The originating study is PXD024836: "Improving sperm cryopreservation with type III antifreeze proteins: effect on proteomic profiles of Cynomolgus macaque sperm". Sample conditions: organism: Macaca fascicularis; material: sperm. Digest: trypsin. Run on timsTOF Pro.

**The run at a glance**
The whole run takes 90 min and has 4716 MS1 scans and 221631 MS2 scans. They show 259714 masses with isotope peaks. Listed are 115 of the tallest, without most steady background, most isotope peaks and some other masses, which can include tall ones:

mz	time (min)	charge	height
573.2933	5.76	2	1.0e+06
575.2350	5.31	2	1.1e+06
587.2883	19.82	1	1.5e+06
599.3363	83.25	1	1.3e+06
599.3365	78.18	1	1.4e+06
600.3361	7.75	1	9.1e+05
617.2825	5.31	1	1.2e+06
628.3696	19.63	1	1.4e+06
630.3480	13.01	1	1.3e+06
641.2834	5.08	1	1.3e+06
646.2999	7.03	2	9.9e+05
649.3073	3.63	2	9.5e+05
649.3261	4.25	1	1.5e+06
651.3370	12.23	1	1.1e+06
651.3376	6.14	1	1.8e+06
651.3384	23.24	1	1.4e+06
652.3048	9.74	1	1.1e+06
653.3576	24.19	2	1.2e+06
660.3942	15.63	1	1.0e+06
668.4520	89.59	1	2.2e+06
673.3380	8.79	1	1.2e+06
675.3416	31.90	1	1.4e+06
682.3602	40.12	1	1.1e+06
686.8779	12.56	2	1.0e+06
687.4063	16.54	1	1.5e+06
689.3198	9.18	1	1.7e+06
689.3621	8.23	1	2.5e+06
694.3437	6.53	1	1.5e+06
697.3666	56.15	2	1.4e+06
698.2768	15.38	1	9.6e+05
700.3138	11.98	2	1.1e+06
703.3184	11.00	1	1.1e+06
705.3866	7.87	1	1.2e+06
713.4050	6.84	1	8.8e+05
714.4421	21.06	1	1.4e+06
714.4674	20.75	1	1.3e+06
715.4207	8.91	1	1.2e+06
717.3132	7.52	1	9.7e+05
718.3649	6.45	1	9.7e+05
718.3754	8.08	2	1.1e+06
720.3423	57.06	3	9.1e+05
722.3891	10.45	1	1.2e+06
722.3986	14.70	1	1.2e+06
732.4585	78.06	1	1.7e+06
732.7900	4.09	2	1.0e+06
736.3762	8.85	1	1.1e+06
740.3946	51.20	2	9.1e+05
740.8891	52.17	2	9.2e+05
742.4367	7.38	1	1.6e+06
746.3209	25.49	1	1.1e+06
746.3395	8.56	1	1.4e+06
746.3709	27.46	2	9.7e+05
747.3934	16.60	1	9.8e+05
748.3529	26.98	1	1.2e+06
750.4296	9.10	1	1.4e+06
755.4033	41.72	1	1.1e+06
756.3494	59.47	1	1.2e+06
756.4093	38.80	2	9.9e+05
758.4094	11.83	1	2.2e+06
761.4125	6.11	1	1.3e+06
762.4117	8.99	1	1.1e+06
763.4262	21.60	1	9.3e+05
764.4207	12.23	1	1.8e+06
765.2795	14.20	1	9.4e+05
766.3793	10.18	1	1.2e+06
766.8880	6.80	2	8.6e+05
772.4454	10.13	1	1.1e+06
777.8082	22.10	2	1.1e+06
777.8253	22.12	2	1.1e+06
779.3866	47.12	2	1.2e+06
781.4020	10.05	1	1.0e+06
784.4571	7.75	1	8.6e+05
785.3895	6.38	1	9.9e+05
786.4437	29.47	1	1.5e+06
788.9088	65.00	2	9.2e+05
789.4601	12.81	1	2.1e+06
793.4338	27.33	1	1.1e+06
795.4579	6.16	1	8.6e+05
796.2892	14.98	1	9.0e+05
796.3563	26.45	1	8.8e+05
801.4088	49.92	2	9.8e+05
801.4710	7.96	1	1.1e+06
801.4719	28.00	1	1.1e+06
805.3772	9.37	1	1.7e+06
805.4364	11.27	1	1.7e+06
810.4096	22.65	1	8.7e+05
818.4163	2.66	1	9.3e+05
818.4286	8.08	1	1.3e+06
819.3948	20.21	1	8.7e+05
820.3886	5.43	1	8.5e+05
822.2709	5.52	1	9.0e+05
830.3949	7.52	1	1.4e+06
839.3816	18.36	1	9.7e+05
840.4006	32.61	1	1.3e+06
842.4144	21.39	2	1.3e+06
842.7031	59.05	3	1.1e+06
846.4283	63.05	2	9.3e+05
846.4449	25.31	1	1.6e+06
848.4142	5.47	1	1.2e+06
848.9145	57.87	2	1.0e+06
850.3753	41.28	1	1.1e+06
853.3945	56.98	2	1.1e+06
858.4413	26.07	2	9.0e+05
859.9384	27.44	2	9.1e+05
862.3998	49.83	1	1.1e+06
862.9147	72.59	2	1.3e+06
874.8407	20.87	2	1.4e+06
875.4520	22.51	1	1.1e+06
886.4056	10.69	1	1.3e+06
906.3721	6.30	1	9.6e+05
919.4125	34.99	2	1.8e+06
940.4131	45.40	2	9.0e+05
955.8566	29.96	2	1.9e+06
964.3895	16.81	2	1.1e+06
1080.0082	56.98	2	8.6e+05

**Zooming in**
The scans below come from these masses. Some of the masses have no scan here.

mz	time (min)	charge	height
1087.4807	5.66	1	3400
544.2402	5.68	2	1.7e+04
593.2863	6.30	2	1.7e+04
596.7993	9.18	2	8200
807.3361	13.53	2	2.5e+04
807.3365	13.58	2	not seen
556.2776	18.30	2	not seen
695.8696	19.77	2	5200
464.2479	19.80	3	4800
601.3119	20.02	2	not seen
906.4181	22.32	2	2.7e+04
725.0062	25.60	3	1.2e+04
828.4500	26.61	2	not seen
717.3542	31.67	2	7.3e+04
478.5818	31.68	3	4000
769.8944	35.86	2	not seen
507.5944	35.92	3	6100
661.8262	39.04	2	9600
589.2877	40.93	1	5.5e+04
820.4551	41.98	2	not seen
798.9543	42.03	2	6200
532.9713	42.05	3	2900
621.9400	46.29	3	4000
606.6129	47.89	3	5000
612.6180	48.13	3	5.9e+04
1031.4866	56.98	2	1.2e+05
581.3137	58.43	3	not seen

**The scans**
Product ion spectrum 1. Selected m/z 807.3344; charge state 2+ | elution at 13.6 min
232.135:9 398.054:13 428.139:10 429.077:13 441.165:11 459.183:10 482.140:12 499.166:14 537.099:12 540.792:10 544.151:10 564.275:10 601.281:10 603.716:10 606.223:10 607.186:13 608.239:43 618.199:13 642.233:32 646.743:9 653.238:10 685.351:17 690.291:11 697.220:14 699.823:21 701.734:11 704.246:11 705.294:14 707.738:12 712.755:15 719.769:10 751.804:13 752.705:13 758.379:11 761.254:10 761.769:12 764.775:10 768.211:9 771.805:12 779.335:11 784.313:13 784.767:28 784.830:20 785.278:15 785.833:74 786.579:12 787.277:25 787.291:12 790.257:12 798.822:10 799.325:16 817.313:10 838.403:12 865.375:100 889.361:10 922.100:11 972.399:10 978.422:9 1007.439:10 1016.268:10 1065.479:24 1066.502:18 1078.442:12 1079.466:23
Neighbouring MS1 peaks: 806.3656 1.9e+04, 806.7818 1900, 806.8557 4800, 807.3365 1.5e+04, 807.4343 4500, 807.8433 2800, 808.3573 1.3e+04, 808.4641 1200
Ion assignments: nothing assigned
Proposed peptide: no confident match

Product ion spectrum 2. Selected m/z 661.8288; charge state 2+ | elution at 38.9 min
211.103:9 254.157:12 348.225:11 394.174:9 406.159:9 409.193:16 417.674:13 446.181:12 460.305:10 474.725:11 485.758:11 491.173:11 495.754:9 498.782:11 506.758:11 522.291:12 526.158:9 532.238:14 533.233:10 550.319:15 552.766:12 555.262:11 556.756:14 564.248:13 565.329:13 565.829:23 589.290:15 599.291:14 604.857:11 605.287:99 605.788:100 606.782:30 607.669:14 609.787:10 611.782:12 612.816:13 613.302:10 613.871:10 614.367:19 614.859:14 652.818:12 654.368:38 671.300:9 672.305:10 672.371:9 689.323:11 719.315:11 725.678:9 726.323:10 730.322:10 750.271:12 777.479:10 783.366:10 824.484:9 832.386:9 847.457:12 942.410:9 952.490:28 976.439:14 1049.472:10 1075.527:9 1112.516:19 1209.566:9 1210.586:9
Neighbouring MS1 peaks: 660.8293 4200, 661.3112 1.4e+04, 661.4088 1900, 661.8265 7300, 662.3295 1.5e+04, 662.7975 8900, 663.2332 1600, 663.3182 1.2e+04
Ion assignments:
- 460.305: y4+
- 556.756: y9++
- 605.287: y10++
- 605.788: y10++ 13C
- 652.818: p-H2O++
- 847.457: y7-H2O+
- 952.490: y8+
- 976.439: b8+
- 1112.516: y9+
- 1209.566: y10+
Proposed peptide: IPC[Carbamidomethyl]SEEFLLSK - high

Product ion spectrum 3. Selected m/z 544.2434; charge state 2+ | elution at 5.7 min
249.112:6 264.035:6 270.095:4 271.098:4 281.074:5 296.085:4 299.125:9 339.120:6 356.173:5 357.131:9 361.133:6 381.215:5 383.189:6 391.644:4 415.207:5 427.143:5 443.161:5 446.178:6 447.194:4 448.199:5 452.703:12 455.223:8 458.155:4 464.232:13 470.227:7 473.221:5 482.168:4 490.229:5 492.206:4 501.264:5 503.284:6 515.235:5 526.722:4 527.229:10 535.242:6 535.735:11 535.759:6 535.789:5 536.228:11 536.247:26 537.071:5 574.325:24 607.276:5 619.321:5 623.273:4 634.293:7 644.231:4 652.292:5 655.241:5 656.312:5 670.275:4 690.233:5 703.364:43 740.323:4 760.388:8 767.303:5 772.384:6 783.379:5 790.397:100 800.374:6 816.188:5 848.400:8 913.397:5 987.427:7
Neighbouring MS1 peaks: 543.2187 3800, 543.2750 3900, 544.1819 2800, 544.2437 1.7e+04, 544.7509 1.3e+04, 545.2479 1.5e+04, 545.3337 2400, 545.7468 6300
Ion assignments:
- 270.095: a2+
- 357.131: a3+
- 455.223: y8-H2O++
- 464.232: y8++
- 503.284: y4+
- 535.242: p-H2O++
- 535.735: p-NH3++
- 574.325: y5+
- 703.364: y6+
- 767.303: b7-H2O+
- 772.384: y7-H2O+
- 790.397: y7+
Proposed peptide: C[Carbamidomethyl]HSEASLQR - high

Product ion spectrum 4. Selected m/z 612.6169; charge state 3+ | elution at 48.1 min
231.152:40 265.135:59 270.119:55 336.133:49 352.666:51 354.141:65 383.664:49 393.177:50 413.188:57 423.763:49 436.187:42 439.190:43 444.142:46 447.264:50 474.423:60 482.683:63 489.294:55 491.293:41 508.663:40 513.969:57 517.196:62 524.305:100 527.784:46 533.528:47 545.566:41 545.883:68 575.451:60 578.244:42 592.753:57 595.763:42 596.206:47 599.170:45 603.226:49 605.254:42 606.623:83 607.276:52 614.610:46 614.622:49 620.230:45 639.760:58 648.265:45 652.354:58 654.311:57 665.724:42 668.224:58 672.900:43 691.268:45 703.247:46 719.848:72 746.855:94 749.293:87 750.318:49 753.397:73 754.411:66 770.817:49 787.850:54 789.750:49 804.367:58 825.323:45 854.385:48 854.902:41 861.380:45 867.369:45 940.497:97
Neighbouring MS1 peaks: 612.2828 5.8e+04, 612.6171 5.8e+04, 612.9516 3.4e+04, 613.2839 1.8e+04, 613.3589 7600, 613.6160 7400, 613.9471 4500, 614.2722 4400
Ion assignments:
- 383.664: b7++
- 524.305: y4+
- 592.753: b10++
- 606.623: p-H2O+++
- 648.265: b11-NH3++
- 652.354: y5+
- 749.293: b7-NH3+
- 753.397: y6+
- 854.385: y14++
Proposed peptide: QAGGHWEMWTQYITK - very low

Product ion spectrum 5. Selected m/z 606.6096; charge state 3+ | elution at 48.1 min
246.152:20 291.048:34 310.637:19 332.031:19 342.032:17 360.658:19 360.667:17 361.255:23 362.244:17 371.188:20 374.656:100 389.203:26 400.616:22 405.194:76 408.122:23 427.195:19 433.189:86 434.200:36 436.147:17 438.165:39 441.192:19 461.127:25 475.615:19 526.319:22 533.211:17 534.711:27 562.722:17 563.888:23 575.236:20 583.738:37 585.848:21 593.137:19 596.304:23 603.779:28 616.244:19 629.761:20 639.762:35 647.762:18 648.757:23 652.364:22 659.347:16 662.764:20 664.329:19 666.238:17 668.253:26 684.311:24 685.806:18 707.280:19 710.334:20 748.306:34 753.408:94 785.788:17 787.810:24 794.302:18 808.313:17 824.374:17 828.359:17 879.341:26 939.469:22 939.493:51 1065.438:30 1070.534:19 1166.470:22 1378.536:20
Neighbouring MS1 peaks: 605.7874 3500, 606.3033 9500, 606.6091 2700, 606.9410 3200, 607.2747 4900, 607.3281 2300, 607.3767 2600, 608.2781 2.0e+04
Ion assignments:
- 310.637: b6-NH3++
- 374.656: b7++
- 433.189: b5-H2O+
- 533.211: b9++
- 575.236: b10-NH3++
- 583.738: b10++
- 647.762: b11++
- 652.364: y5+
- 684.311: y10++
- 748.306: b7+
- 753.408: y6+
- 879.341: b8+
- 939.493: y7+
- 1065.438: b9+
- 1070.534: y8+
- 1166.470: b10+
Proposed peptide: QAGGHWE[Dehydrated]MWTQYITK - very low

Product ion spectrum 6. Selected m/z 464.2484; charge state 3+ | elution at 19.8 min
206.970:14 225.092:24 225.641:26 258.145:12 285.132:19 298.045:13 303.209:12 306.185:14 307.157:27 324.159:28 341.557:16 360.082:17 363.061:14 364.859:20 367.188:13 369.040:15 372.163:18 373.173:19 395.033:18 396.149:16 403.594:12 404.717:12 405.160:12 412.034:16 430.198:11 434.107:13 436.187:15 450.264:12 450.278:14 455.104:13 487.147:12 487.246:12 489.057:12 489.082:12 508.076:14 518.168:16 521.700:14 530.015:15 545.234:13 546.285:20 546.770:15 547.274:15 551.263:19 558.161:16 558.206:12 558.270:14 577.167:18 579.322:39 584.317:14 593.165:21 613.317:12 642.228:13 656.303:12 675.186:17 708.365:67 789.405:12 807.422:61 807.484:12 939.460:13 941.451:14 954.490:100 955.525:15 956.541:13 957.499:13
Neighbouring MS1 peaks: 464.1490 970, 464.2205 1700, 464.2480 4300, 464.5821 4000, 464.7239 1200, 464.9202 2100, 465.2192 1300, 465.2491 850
Ion assignments:
- 225.641: y3++
- 303.209: y2+
- 372.163: internal SHF
- 450.278: y3+
- 546.285: y8++
- 579.322: y4+
- 584.317: b5+
- 708.365: y5+
- 789.405: y6-H2O+
- 807.422: y6+
- 941.451: b8+
- 954.490: y7+
Proposed peptide: LVSHFVEEFKR - high

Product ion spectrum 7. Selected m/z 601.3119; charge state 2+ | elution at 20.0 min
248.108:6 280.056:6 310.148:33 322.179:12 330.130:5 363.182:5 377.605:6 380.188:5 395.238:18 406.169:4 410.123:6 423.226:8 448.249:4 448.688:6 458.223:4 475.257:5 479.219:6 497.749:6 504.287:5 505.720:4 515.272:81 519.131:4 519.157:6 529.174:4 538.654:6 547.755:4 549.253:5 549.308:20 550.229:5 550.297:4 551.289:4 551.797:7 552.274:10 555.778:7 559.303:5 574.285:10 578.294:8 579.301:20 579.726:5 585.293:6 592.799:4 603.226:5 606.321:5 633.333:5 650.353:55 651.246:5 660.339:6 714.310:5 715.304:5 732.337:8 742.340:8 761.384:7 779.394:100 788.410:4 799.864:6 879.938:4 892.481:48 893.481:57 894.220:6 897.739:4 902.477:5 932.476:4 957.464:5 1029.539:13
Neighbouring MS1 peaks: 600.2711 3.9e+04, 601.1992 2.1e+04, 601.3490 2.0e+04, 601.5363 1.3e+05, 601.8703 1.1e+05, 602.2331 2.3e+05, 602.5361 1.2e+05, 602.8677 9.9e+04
Ion assignments:
- 310.148: b3+
- 380.188: internal HLE
- 395.238: a4+
- 423.226: b4+
- 475.257: y4-NH3+
- 515.272: y9++
- 549.308: y5+
- 552.274: b5+
- 592.799: p-NH3++
- 633.333: y6-NH3+
- 650.353: y6+
- 761.384: y7-H2O+
- 779.394: y7+
- 892.481: y8+
- 1029.539: y9+
Proposed peptide: TAHLETGGFIR - high

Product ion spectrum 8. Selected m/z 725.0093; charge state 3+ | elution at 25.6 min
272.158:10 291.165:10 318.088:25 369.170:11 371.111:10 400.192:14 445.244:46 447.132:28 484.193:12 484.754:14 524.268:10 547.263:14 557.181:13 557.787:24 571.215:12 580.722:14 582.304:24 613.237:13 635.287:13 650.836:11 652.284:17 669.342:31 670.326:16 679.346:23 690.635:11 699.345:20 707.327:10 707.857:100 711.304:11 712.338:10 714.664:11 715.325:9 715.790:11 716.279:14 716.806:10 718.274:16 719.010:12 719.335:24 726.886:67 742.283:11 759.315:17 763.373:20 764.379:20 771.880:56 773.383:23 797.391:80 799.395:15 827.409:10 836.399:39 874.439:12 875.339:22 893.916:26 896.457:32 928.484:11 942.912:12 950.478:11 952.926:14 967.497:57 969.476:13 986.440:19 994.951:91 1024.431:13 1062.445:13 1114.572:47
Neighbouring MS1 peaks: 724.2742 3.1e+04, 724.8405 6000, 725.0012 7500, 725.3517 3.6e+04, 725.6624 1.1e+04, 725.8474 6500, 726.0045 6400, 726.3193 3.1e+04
Ion assignments:
- 272.158: b3+
- 318.088: internal SDD
- 369.170: b4-H2O+
- 445.244: y4+
- 447.132: internal SDDE
- 484.193: b5-H2O+
- 557.787: y10++
- 582.304: y5+
- 613.237: b6-H2O+
- 650.836: y12++
- 669.342: y6+
- 679.346: y13++
- 699.345: y14-NH3++
- 707.857: y14++
- 719.010: p-H2O+++
- 719.335: p-NH3+++
- 742.283: b7-NH3+
- 759.315: b7+
- 763.373: y15-NH3++
- 771.880: y15++
- 797.391: y7+
- 827.409: y16-H2O++
- 836.399: y16++
- 893.916: y17++
- 896.457: y8+
- 942.912: y18-NH3++
- 950.478: y9-NH3+
- 967.497: y9+
- 986.440: y19-NH3++
- 994.951: y19++
- 1114.572: y10+
Proposed peptide: ALSDDEQGGSVFAVQSHGVNR - high

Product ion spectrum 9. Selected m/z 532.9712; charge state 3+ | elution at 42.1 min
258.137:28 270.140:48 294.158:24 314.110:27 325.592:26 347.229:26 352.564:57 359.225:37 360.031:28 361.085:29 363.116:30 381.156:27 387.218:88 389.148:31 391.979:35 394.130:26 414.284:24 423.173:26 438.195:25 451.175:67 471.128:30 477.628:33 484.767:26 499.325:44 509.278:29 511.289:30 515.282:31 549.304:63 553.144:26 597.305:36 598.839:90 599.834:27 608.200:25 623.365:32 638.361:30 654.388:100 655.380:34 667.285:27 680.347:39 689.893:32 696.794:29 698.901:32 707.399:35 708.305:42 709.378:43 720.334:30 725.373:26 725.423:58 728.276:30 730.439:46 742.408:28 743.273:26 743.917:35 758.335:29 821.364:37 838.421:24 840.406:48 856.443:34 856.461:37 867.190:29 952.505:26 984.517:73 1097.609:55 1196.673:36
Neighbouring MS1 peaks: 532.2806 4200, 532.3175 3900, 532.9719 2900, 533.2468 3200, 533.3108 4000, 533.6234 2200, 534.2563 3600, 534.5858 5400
Ion assignments:
- 270.140: b3-H2O+
- 387.218: internal SSLV
- 499.325: y4-H2O+
- 549.304: y9++
- 598.839: y10++
- 654.388: y5+
- 655.380: y11++
- 689.893: y12-H2O++
- 698.901: y12++
- 725.423: y6+
- 742.408: y13++
- 856.461: y7+
- 984.517: y8+
- 1097.609: y9+
- 1196.673: y10+
Proposed peptide: LSSLVIQMAHKEIK - high

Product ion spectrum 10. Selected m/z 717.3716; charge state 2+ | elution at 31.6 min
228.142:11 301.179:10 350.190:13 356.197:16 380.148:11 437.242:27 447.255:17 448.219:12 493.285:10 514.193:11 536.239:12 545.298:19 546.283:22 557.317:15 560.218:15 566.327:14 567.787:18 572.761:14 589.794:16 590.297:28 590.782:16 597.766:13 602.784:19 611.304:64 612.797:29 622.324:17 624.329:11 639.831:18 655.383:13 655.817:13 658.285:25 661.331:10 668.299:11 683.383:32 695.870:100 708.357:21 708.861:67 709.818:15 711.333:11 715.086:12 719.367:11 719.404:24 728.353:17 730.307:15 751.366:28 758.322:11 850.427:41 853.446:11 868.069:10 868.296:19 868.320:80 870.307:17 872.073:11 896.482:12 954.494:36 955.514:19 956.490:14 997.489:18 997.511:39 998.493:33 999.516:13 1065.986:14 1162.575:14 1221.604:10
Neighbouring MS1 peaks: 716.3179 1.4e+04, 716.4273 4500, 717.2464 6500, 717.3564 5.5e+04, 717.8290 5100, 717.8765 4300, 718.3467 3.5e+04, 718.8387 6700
Relative to scan 6, the neutral mass is about 43.01 Da heavier. Shifted by that mass: that scan's y3+ to 493.285, y4+ to 622.324, y5+ to 751.366, y6+ to 850.427, y7+ to 997.511.
Ion assignments:
- 437.242: b4+
- 448.219: internal EFK[Carbamyl]
- 493.285: y3+
- 567.787: y8++
- 602.784: y9-NH3++
- 611.304: y9++
- 622.324: y4+
- 683.383: b6+
- 708.357: p-H2O++
- 708.861: p-NH3++
- 751.366: y5+
- 850.427: y6+
- 997.511: y7+
- 1221.604: y9+
Proposed peptide: LVSHFVEEFK[Carbamyl]R - fairly high

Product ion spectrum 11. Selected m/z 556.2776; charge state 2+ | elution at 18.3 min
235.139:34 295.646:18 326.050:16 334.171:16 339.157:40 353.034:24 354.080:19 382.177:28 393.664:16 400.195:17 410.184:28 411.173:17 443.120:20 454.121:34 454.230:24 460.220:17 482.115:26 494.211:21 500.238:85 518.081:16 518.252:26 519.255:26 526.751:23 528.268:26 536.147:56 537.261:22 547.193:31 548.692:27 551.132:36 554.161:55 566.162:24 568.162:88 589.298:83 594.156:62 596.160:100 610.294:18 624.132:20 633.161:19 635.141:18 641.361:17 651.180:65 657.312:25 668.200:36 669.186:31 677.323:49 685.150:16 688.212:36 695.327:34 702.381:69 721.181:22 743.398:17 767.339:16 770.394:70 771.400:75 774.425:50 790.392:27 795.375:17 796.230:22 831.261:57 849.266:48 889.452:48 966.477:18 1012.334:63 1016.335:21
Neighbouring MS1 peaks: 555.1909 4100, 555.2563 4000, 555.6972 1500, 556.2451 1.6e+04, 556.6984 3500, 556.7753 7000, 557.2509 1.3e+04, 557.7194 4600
Ion assignments:
- 410.184: b4+
- 460.220: b10-H2O++
- 589.298: y6+
- 610.294: b6+
- 702.381: y7+
Proposed peptide: ASNHISAGAQR - low

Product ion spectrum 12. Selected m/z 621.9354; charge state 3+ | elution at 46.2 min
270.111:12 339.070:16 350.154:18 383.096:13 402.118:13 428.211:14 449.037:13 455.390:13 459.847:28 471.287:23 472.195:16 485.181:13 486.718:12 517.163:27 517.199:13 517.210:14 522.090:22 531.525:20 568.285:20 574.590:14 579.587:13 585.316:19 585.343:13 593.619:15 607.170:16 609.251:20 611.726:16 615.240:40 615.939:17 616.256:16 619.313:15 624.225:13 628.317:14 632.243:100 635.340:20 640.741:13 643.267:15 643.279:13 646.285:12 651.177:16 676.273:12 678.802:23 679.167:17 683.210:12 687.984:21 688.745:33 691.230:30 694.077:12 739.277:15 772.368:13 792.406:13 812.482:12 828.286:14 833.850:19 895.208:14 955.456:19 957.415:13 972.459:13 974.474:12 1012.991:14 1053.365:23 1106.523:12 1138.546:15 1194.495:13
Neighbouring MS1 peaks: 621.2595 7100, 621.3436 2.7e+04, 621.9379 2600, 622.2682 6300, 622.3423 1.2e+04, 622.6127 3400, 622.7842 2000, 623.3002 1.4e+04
Ion assignments: nothing assigned
Proposed peptide: not identified

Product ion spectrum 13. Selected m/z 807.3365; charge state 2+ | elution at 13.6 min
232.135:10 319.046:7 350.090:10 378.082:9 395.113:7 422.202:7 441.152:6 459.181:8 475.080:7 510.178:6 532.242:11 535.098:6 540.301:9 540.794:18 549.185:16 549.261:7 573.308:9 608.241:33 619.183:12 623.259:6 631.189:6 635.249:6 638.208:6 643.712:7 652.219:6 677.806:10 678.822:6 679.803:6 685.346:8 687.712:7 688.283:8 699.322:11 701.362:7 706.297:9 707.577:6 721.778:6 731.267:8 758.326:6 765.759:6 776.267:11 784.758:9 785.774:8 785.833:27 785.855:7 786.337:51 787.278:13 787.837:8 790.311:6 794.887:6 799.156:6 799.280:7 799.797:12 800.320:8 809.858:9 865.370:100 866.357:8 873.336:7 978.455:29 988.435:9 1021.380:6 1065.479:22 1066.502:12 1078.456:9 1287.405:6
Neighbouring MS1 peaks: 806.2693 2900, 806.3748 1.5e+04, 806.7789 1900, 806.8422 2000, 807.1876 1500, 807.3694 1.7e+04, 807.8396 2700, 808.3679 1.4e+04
Ion assignments:
- 232.135: y2+
- 350.090: a3+
- 378.082: b3+
- 549.185: b4+
- 608.241: y5+
- 619.183: b5-NH3+
- 865.370: y8+
- 978.455: y9+
- 988.435: b9-H2O+
- 1065.479: y10+
Proposed peptide: GC[Carbamidomethyl]C[Carbamidomethyl]K[Carbamyl]SIGTVTC[Carbamidomethyl]DGR - low

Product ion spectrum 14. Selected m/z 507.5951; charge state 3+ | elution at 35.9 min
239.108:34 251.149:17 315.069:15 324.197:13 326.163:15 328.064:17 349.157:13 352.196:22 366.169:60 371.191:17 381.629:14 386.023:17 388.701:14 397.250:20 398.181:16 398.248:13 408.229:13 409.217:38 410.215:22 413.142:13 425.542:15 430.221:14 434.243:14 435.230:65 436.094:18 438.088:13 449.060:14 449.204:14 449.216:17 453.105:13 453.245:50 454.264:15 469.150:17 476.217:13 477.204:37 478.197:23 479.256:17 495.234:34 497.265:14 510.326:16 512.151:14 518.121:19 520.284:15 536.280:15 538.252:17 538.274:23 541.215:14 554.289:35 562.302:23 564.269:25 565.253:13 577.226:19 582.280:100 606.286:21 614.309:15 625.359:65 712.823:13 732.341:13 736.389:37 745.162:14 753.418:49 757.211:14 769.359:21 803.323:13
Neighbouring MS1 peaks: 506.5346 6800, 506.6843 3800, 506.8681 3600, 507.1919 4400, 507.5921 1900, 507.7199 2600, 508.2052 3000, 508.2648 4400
Ion assignments:
- 239.108: b2-H2O+
- 352.196: b3-H2O+
- 397.250: y3+
- 435.230: b4-H2O+
- 453.245: b4+
- 479.256: internal DLHL
- 554.289: a5+
- 564.269: b5-H2O+
- 565.253: b5-NH3+
- 582.280: b5+
- 625.359: y5+
- 736.389: y6-NH3+
- 753.418: y6+
Proposed peptide: QQLT[Dehydrated]EWQDLHLK - very low / QQLTE[Dehydrated]WQDLHLK - very low

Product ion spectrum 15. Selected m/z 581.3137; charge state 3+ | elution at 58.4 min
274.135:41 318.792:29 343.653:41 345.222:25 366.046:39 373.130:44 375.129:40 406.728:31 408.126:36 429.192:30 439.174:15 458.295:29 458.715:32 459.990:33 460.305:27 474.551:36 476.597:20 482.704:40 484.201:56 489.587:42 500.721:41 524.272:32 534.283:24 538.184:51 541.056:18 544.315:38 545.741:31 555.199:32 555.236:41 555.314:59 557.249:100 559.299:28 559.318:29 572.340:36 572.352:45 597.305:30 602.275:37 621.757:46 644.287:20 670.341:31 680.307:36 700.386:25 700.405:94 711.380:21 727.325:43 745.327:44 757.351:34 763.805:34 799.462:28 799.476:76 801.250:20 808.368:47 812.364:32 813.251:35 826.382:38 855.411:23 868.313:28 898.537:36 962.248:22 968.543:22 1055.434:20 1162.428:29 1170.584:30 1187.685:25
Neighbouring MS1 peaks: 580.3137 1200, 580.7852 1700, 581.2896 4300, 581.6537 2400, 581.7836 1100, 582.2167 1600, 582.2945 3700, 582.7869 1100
Ion assignments:
- 345.222: y3+
- 373.130: internal DEQ
- 429.192: b4+
- 555.314: y5-NH3+
- 557.249: b5+
- 572.352: y5+
- 670.341: b6+
- 700.405: y6+
- 799.476: y7+
- 826.382: b8-H2O+
- 898.537: y8+
- 968.543: y9-NH3+
- 1170.584: b11+
Proposed peptide: LADEQLSSVVQNLAVR - high

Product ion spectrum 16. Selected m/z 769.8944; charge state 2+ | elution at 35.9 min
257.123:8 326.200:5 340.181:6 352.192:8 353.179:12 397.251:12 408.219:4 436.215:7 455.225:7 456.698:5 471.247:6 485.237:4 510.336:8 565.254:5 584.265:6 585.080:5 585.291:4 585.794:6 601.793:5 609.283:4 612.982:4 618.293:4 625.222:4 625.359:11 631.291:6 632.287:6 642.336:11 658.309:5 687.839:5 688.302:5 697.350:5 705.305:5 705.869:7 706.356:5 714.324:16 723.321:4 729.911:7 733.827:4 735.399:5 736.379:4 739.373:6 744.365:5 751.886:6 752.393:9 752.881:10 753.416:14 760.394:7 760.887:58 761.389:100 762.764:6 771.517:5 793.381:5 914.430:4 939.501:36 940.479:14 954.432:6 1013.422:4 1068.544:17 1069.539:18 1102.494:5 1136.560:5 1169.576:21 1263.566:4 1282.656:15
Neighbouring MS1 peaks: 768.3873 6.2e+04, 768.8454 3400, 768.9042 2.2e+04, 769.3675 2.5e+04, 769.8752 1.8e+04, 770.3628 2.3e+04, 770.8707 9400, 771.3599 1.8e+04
Ion assignments:
- 257.123: b2+
- 352.192: b3-H2O+
- 353.179: b3-NH3+
- 397.251: y3+
- 471.247: b4+
- 510.336: y4+
- 585.291: y9++
- 585.794: y9++ 13C
- 625.359: y5+
- 631.291: b10-H2O++
- 687.839: b11-H2O++
- 697.350: y11-NH3++
- 705.869: y11++
- 735.399: y6-H2O+
- 736.379: y6-NH3+
- 753.416: y6+
- 760.887: p-H2O++
- 761.389: p-NH3++
- 914.430: b7+
- 939.501: y7+
- 1068.544: y8+
- 1069.539: y8+ 13C
- 1169.576: y9+
- 1282.656: y10+
Proposed peptide: QQLTEWQDLHLK - high

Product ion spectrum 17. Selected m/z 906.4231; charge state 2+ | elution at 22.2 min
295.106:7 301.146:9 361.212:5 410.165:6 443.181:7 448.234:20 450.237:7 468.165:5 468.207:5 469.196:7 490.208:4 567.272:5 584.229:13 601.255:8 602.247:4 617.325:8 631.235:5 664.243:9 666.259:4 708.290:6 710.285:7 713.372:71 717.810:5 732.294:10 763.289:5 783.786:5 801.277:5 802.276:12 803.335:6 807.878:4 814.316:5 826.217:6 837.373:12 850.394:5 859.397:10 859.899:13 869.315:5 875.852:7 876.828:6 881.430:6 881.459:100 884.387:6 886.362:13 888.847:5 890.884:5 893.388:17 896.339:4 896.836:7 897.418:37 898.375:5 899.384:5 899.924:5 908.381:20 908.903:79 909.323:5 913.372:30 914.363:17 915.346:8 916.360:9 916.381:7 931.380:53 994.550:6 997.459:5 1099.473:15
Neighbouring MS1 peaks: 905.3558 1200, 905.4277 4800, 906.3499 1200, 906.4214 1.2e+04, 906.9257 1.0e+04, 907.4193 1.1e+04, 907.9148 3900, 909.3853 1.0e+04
Ion assignments:
- 301.146: b3+
- 448.234: y4+
- 469.196: b5-NH3+
- 567.272: internal PPASDV
- 584.229: b6-NH3+
- 601.255: b6+
- 713.372: y7+
- 801.277: b8-NH3+
- 881.459: y9+
- 897.418: p-H2O++
- 913.372: b9-H2O+
- 914.363: b9-NH3+
- 931.380: b9+
- 994.550: y10+
- 1099.473: b11+
Proposed peptide: QATQGDC[Carbamidomethyl]GIPAPPASDVK - fairly high

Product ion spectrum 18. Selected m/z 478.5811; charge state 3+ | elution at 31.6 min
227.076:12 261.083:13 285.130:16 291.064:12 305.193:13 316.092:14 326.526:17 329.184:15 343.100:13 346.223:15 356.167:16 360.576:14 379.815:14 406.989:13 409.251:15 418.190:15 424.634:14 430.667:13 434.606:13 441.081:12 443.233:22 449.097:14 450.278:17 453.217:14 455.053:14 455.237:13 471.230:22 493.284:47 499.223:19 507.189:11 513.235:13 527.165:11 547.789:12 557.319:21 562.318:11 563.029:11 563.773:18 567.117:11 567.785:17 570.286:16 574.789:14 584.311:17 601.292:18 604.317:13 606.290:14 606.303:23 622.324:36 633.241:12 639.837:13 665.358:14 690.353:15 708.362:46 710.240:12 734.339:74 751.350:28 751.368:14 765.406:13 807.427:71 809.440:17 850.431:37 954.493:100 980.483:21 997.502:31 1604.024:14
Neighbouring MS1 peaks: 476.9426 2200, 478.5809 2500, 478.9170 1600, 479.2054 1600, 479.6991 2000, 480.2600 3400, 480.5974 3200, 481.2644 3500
The same neutral mass as scan 10, in a different charge state and at about the same time. The peaks in common include that scan's y3+, y4+, y5+, y6+, y7+ and y8++.
Ion assignments:
- 329.184: y2-NH3+
- 346.223: y2+
- 471.230: b8++
- 493.284: y3+
- 567.785: y8++
- 584.311: b5+
- 604.317: y4-H2O+
- 622.324: y4+
- 734.339: y5-NH3+
- 751.368: y5+
- 850.431: y6+
- 980.483: y7-NH3+
- 997.502: y7+
Proposed peptide: LVSHFVEEFK[Carbamyl]R - fairly high

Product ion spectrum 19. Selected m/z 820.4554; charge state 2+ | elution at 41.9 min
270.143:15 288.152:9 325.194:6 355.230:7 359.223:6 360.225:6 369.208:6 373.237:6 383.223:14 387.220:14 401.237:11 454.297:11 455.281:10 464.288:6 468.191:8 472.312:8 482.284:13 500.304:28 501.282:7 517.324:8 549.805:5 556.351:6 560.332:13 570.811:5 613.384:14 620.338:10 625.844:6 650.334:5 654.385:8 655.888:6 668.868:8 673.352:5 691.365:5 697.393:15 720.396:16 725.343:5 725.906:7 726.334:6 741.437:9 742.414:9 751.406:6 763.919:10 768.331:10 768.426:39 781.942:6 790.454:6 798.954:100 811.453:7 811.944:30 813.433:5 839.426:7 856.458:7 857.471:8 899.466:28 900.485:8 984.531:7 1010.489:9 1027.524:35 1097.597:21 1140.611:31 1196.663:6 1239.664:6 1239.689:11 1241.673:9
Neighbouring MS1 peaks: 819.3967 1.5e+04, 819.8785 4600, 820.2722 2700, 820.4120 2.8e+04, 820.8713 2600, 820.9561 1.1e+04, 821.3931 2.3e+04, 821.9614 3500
Relative to scan 9, the neutral mass is about 43.00 Da heavier. Shifted by that mass: that scan's y5+ to 697.393, y6+ to 768.426, y7+ to 899.466, y8+ to 1027.524, y9+ to 1140.611.
Ion assignments:
- 270.143: b3-H2O+
- 288.152: b3+
- 373.237: a4+
- 383.223: b4-H2O+
- 387.220: internal SSLV
- 401.237: b4+
- 454.297: internal LVIQ
- 482.284: b5-H2O+
- 500.304: b5+
- 560.332: y4+
- 570.811: y9++
- 613.384: b6+
- 620.338: y10++
- 697.393: y5+
- 720.396: y12++
- 741.437: b7+
- 751.406: y6-NH3+
- 763.919: y13++
- 768.426: y6+
- 811.453: p-H2O++
- 811.944: p-NH3++
- 899.466: y7+
- 1010.489: y8-NH3+
- 1027.524: y8+
- 1140.611: y9+
- 1239.689: y10+
Proposed peptide: LSSLVIQMAHK[Carbamyl]EIK - medium / LSSLVIQMAHKEIK[Carbamyl] - very low

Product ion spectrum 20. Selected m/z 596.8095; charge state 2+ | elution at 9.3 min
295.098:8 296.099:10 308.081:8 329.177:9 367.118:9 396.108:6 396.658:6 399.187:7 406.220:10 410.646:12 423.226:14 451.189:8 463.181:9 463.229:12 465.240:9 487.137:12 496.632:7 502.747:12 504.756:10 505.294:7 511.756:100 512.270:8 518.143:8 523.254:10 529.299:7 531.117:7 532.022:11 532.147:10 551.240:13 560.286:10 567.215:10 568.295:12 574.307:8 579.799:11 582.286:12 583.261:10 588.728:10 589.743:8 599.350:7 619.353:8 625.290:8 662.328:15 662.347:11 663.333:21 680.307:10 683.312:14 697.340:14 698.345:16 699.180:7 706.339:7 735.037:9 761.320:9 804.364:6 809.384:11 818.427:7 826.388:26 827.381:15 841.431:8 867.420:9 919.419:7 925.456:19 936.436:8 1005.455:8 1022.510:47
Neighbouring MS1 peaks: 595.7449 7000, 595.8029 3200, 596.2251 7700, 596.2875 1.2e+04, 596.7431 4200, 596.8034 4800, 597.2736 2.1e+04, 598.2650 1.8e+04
Ion assignments:
- 423.226: y3+
- 463.229: y7++
- 502.747: y8-H2O++
- 511.756: y8++
- 560.286: y4+
- 568.295: y9++
- 680.307: y5-NH3+
- 697.340: y5+
- 826.388: y6+
- 925.456: y7+
- 1022.510: y8+
Proposed peptide: GLPVEHHTFR - high

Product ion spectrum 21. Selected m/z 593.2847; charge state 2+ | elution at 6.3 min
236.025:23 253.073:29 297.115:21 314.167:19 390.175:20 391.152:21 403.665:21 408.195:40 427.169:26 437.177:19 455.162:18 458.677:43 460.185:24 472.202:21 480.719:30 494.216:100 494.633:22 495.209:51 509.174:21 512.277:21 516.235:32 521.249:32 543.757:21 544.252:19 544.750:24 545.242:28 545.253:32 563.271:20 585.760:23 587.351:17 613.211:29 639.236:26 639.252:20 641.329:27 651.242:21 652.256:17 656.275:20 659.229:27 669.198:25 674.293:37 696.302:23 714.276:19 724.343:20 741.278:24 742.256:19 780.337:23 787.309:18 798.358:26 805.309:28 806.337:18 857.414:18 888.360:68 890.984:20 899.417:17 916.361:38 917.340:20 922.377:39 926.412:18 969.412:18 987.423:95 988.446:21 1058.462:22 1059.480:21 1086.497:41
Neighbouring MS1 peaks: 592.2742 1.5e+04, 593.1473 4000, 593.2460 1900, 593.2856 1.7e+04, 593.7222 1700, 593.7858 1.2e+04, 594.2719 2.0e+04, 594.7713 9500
Ion assignments:
- 390.175: y3-H2O+
- 408.195: y3+
- 494.216: y8++
- 512.277: b5-H2O+
- 543.757: y9++
- 545.253: y4+
- 639.252: y5-NH3+
- 641.329: b6+
- 656.275: y5+
- 787.309: y6+
- 888.360: y7+
- 969.412: y8-H2O+
- 987.423: y8+
- 1086.497: y9+
Proposed peptide: VVVTME[Dehydrated]HC[Carbamidomethyl]TK - very low / VVVT[Dehydrated]MEHC[Carbamidomethyl]TK - very low

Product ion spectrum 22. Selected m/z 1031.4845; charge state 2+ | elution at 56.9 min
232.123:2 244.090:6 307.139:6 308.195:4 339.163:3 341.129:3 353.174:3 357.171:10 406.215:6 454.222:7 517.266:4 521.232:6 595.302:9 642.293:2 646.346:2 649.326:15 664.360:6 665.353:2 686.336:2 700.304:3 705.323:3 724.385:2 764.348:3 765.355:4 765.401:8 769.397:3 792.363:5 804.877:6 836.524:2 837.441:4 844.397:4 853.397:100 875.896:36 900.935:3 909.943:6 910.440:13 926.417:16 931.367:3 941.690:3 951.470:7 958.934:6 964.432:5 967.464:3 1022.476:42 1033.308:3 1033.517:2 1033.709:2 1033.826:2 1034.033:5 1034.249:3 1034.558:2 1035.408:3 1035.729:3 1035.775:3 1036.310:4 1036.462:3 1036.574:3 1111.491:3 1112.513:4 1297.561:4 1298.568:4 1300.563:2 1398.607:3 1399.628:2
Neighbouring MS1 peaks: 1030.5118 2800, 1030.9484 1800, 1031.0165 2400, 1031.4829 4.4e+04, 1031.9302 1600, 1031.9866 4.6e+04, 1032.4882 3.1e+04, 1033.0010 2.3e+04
Ion assignments:
- 244.090: b2+
- 307.139: y2+
- 308.195: internal LPP
- 339.163: b3-H2O+
- 357.171: b3+
- 406.215: y3+
- 454.222: b4+
- 521.232: y4+
- 595.302: internal PPLTAD
- 646.346: b6-H2O+
- 649.326: y5+
- 664.360: b6+
- 764.348: y6+
- 765.401: b7+
- 804.877: y14++
- 844.397: y15-H2O++
- 853.397: y15++
- 900.935: y16-H2O++
- 909.943: y16++
- 910.440: y16++ 13C
- 951.470: b9+
- 964.432: y8+
- 1022.476: p-H2O++
- 1111.491: y9+
- 1297.561: y11+
- 1298.568: y11+ 13C
- 1398.607: y12+
Proposed peptide: ENLPPLTADFAEDKDVC[Carbamidomethyl]K - high

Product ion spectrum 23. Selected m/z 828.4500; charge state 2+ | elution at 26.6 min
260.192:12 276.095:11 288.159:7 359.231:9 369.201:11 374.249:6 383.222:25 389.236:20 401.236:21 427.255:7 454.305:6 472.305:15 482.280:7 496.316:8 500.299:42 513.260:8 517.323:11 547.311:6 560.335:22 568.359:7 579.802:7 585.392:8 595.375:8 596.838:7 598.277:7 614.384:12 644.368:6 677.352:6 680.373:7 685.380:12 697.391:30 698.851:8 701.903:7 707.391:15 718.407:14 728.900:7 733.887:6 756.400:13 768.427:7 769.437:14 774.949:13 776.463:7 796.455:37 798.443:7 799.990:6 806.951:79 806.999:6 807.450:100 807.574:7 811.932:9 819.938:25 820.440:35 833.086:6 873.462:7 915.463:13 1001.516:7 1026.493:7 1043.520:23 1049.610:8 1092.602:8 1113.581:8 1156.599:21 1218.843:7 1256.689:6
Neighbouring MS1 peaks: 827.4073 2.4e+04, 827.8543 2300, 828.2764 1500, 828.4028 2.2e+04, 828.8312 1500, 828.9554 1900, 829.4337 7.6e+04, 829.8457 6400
Against scan 9, the neutral mass is about 58.99 Da heavier. Shifted by that mass: that scan's y7+ to 915.463, y8+ to 1043.520, y9+ to 1156.599.
Ion assignments:
- 260.192: y2+
- 383.222: b4-H2O+
- 389.236: y3+
- 401.236: b4+
- 472.305: a5+
- 500.299: b5+
- 513.260: y8-H2O++
- 560.335: y4+
- 595.375: b6-H2O+
- 680.373: y5-NH3+
- 697.391: y5+
- 698.851: b12++
- 768.427: y6+
- 796.455: p-CH4SO++
- 819.938: p-NH3++
- 820.440: p-NH3++ 13C
- 915.463: y7+
- 1026.493: y8-NH3+
- 1043.520: y8+
- 1092.602: y9-CH4SO+
- 1156.599: y9+
Proposed peptide: LSSLVIQM[Oxidation]AHK[Carbamyl]EIK - fairly high

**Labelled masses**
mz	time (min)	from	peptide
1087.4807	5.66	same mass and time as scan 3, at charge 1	C[Carbamidomethyl]HSEASLQR
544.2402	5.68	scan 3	C[Carbamidomethyl]HSEASLQR
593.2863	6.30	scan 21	VVVTME[Dehydrated]HC[Carbamidomethyl]TK (only a guess)
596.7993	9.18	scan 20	GLPVEHHTFR
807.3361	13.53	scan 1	not assigned
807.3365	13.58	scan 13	GC[Carbamidomethyl]C[Carbamidomethyl]K[Carbamyl]SIGTVTC[Carbamidomethyl]DGR (only a guess)
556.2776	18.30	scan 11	ASNHISAGAQR (only a guess)
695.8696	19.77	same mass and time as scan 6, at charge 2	LVSHFVEEFKR
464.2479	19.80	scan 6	LVSHFVEEFKR
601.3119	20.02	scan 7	TAHLETGGFIR
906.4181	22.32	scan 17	QATQGDC[Carbamidomethyl]GIPAPPASDVK
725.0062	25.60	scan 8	ALSDDEQGGSVFAVQSHGVNR
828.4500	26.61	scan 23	LSSLVIQM[Oxidation]AHK[Carbamyl]EIK
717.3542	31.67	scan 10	LVSHFVEEFK[Carbamyl]R
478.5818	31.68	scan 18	LVSHFVEEFK[Carbamyl]R
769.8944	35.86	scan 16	QQLTEWQDLHLK
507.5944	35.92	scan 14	QQLT[Dehydrated]EWQDLHLK (only a guess)
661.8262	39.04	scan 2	IPC[Carbamidomethyl]SEEFLLSK
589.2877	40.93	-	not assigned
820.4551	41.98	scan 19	LSSLVIQMAHK[Carbamyl]EIK (site uncertain)
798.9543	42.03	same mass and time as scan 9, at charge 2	LSSLVIQMAHKEIK
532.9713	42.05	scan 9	LSSLVIQMAHKEIK
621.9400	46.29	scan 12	not assigned
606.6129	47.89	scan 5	QAGGHWE[Dehydrated]MWTQYITK (only a guess)
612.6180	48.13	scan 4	QAGGHWEMWTQYITK (only a guess)
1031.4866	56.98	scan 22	ENLPPLTADFAEDKDVC[Carbamidomethyl]K
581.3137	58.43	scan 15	LADEQLSSVVQNLAVR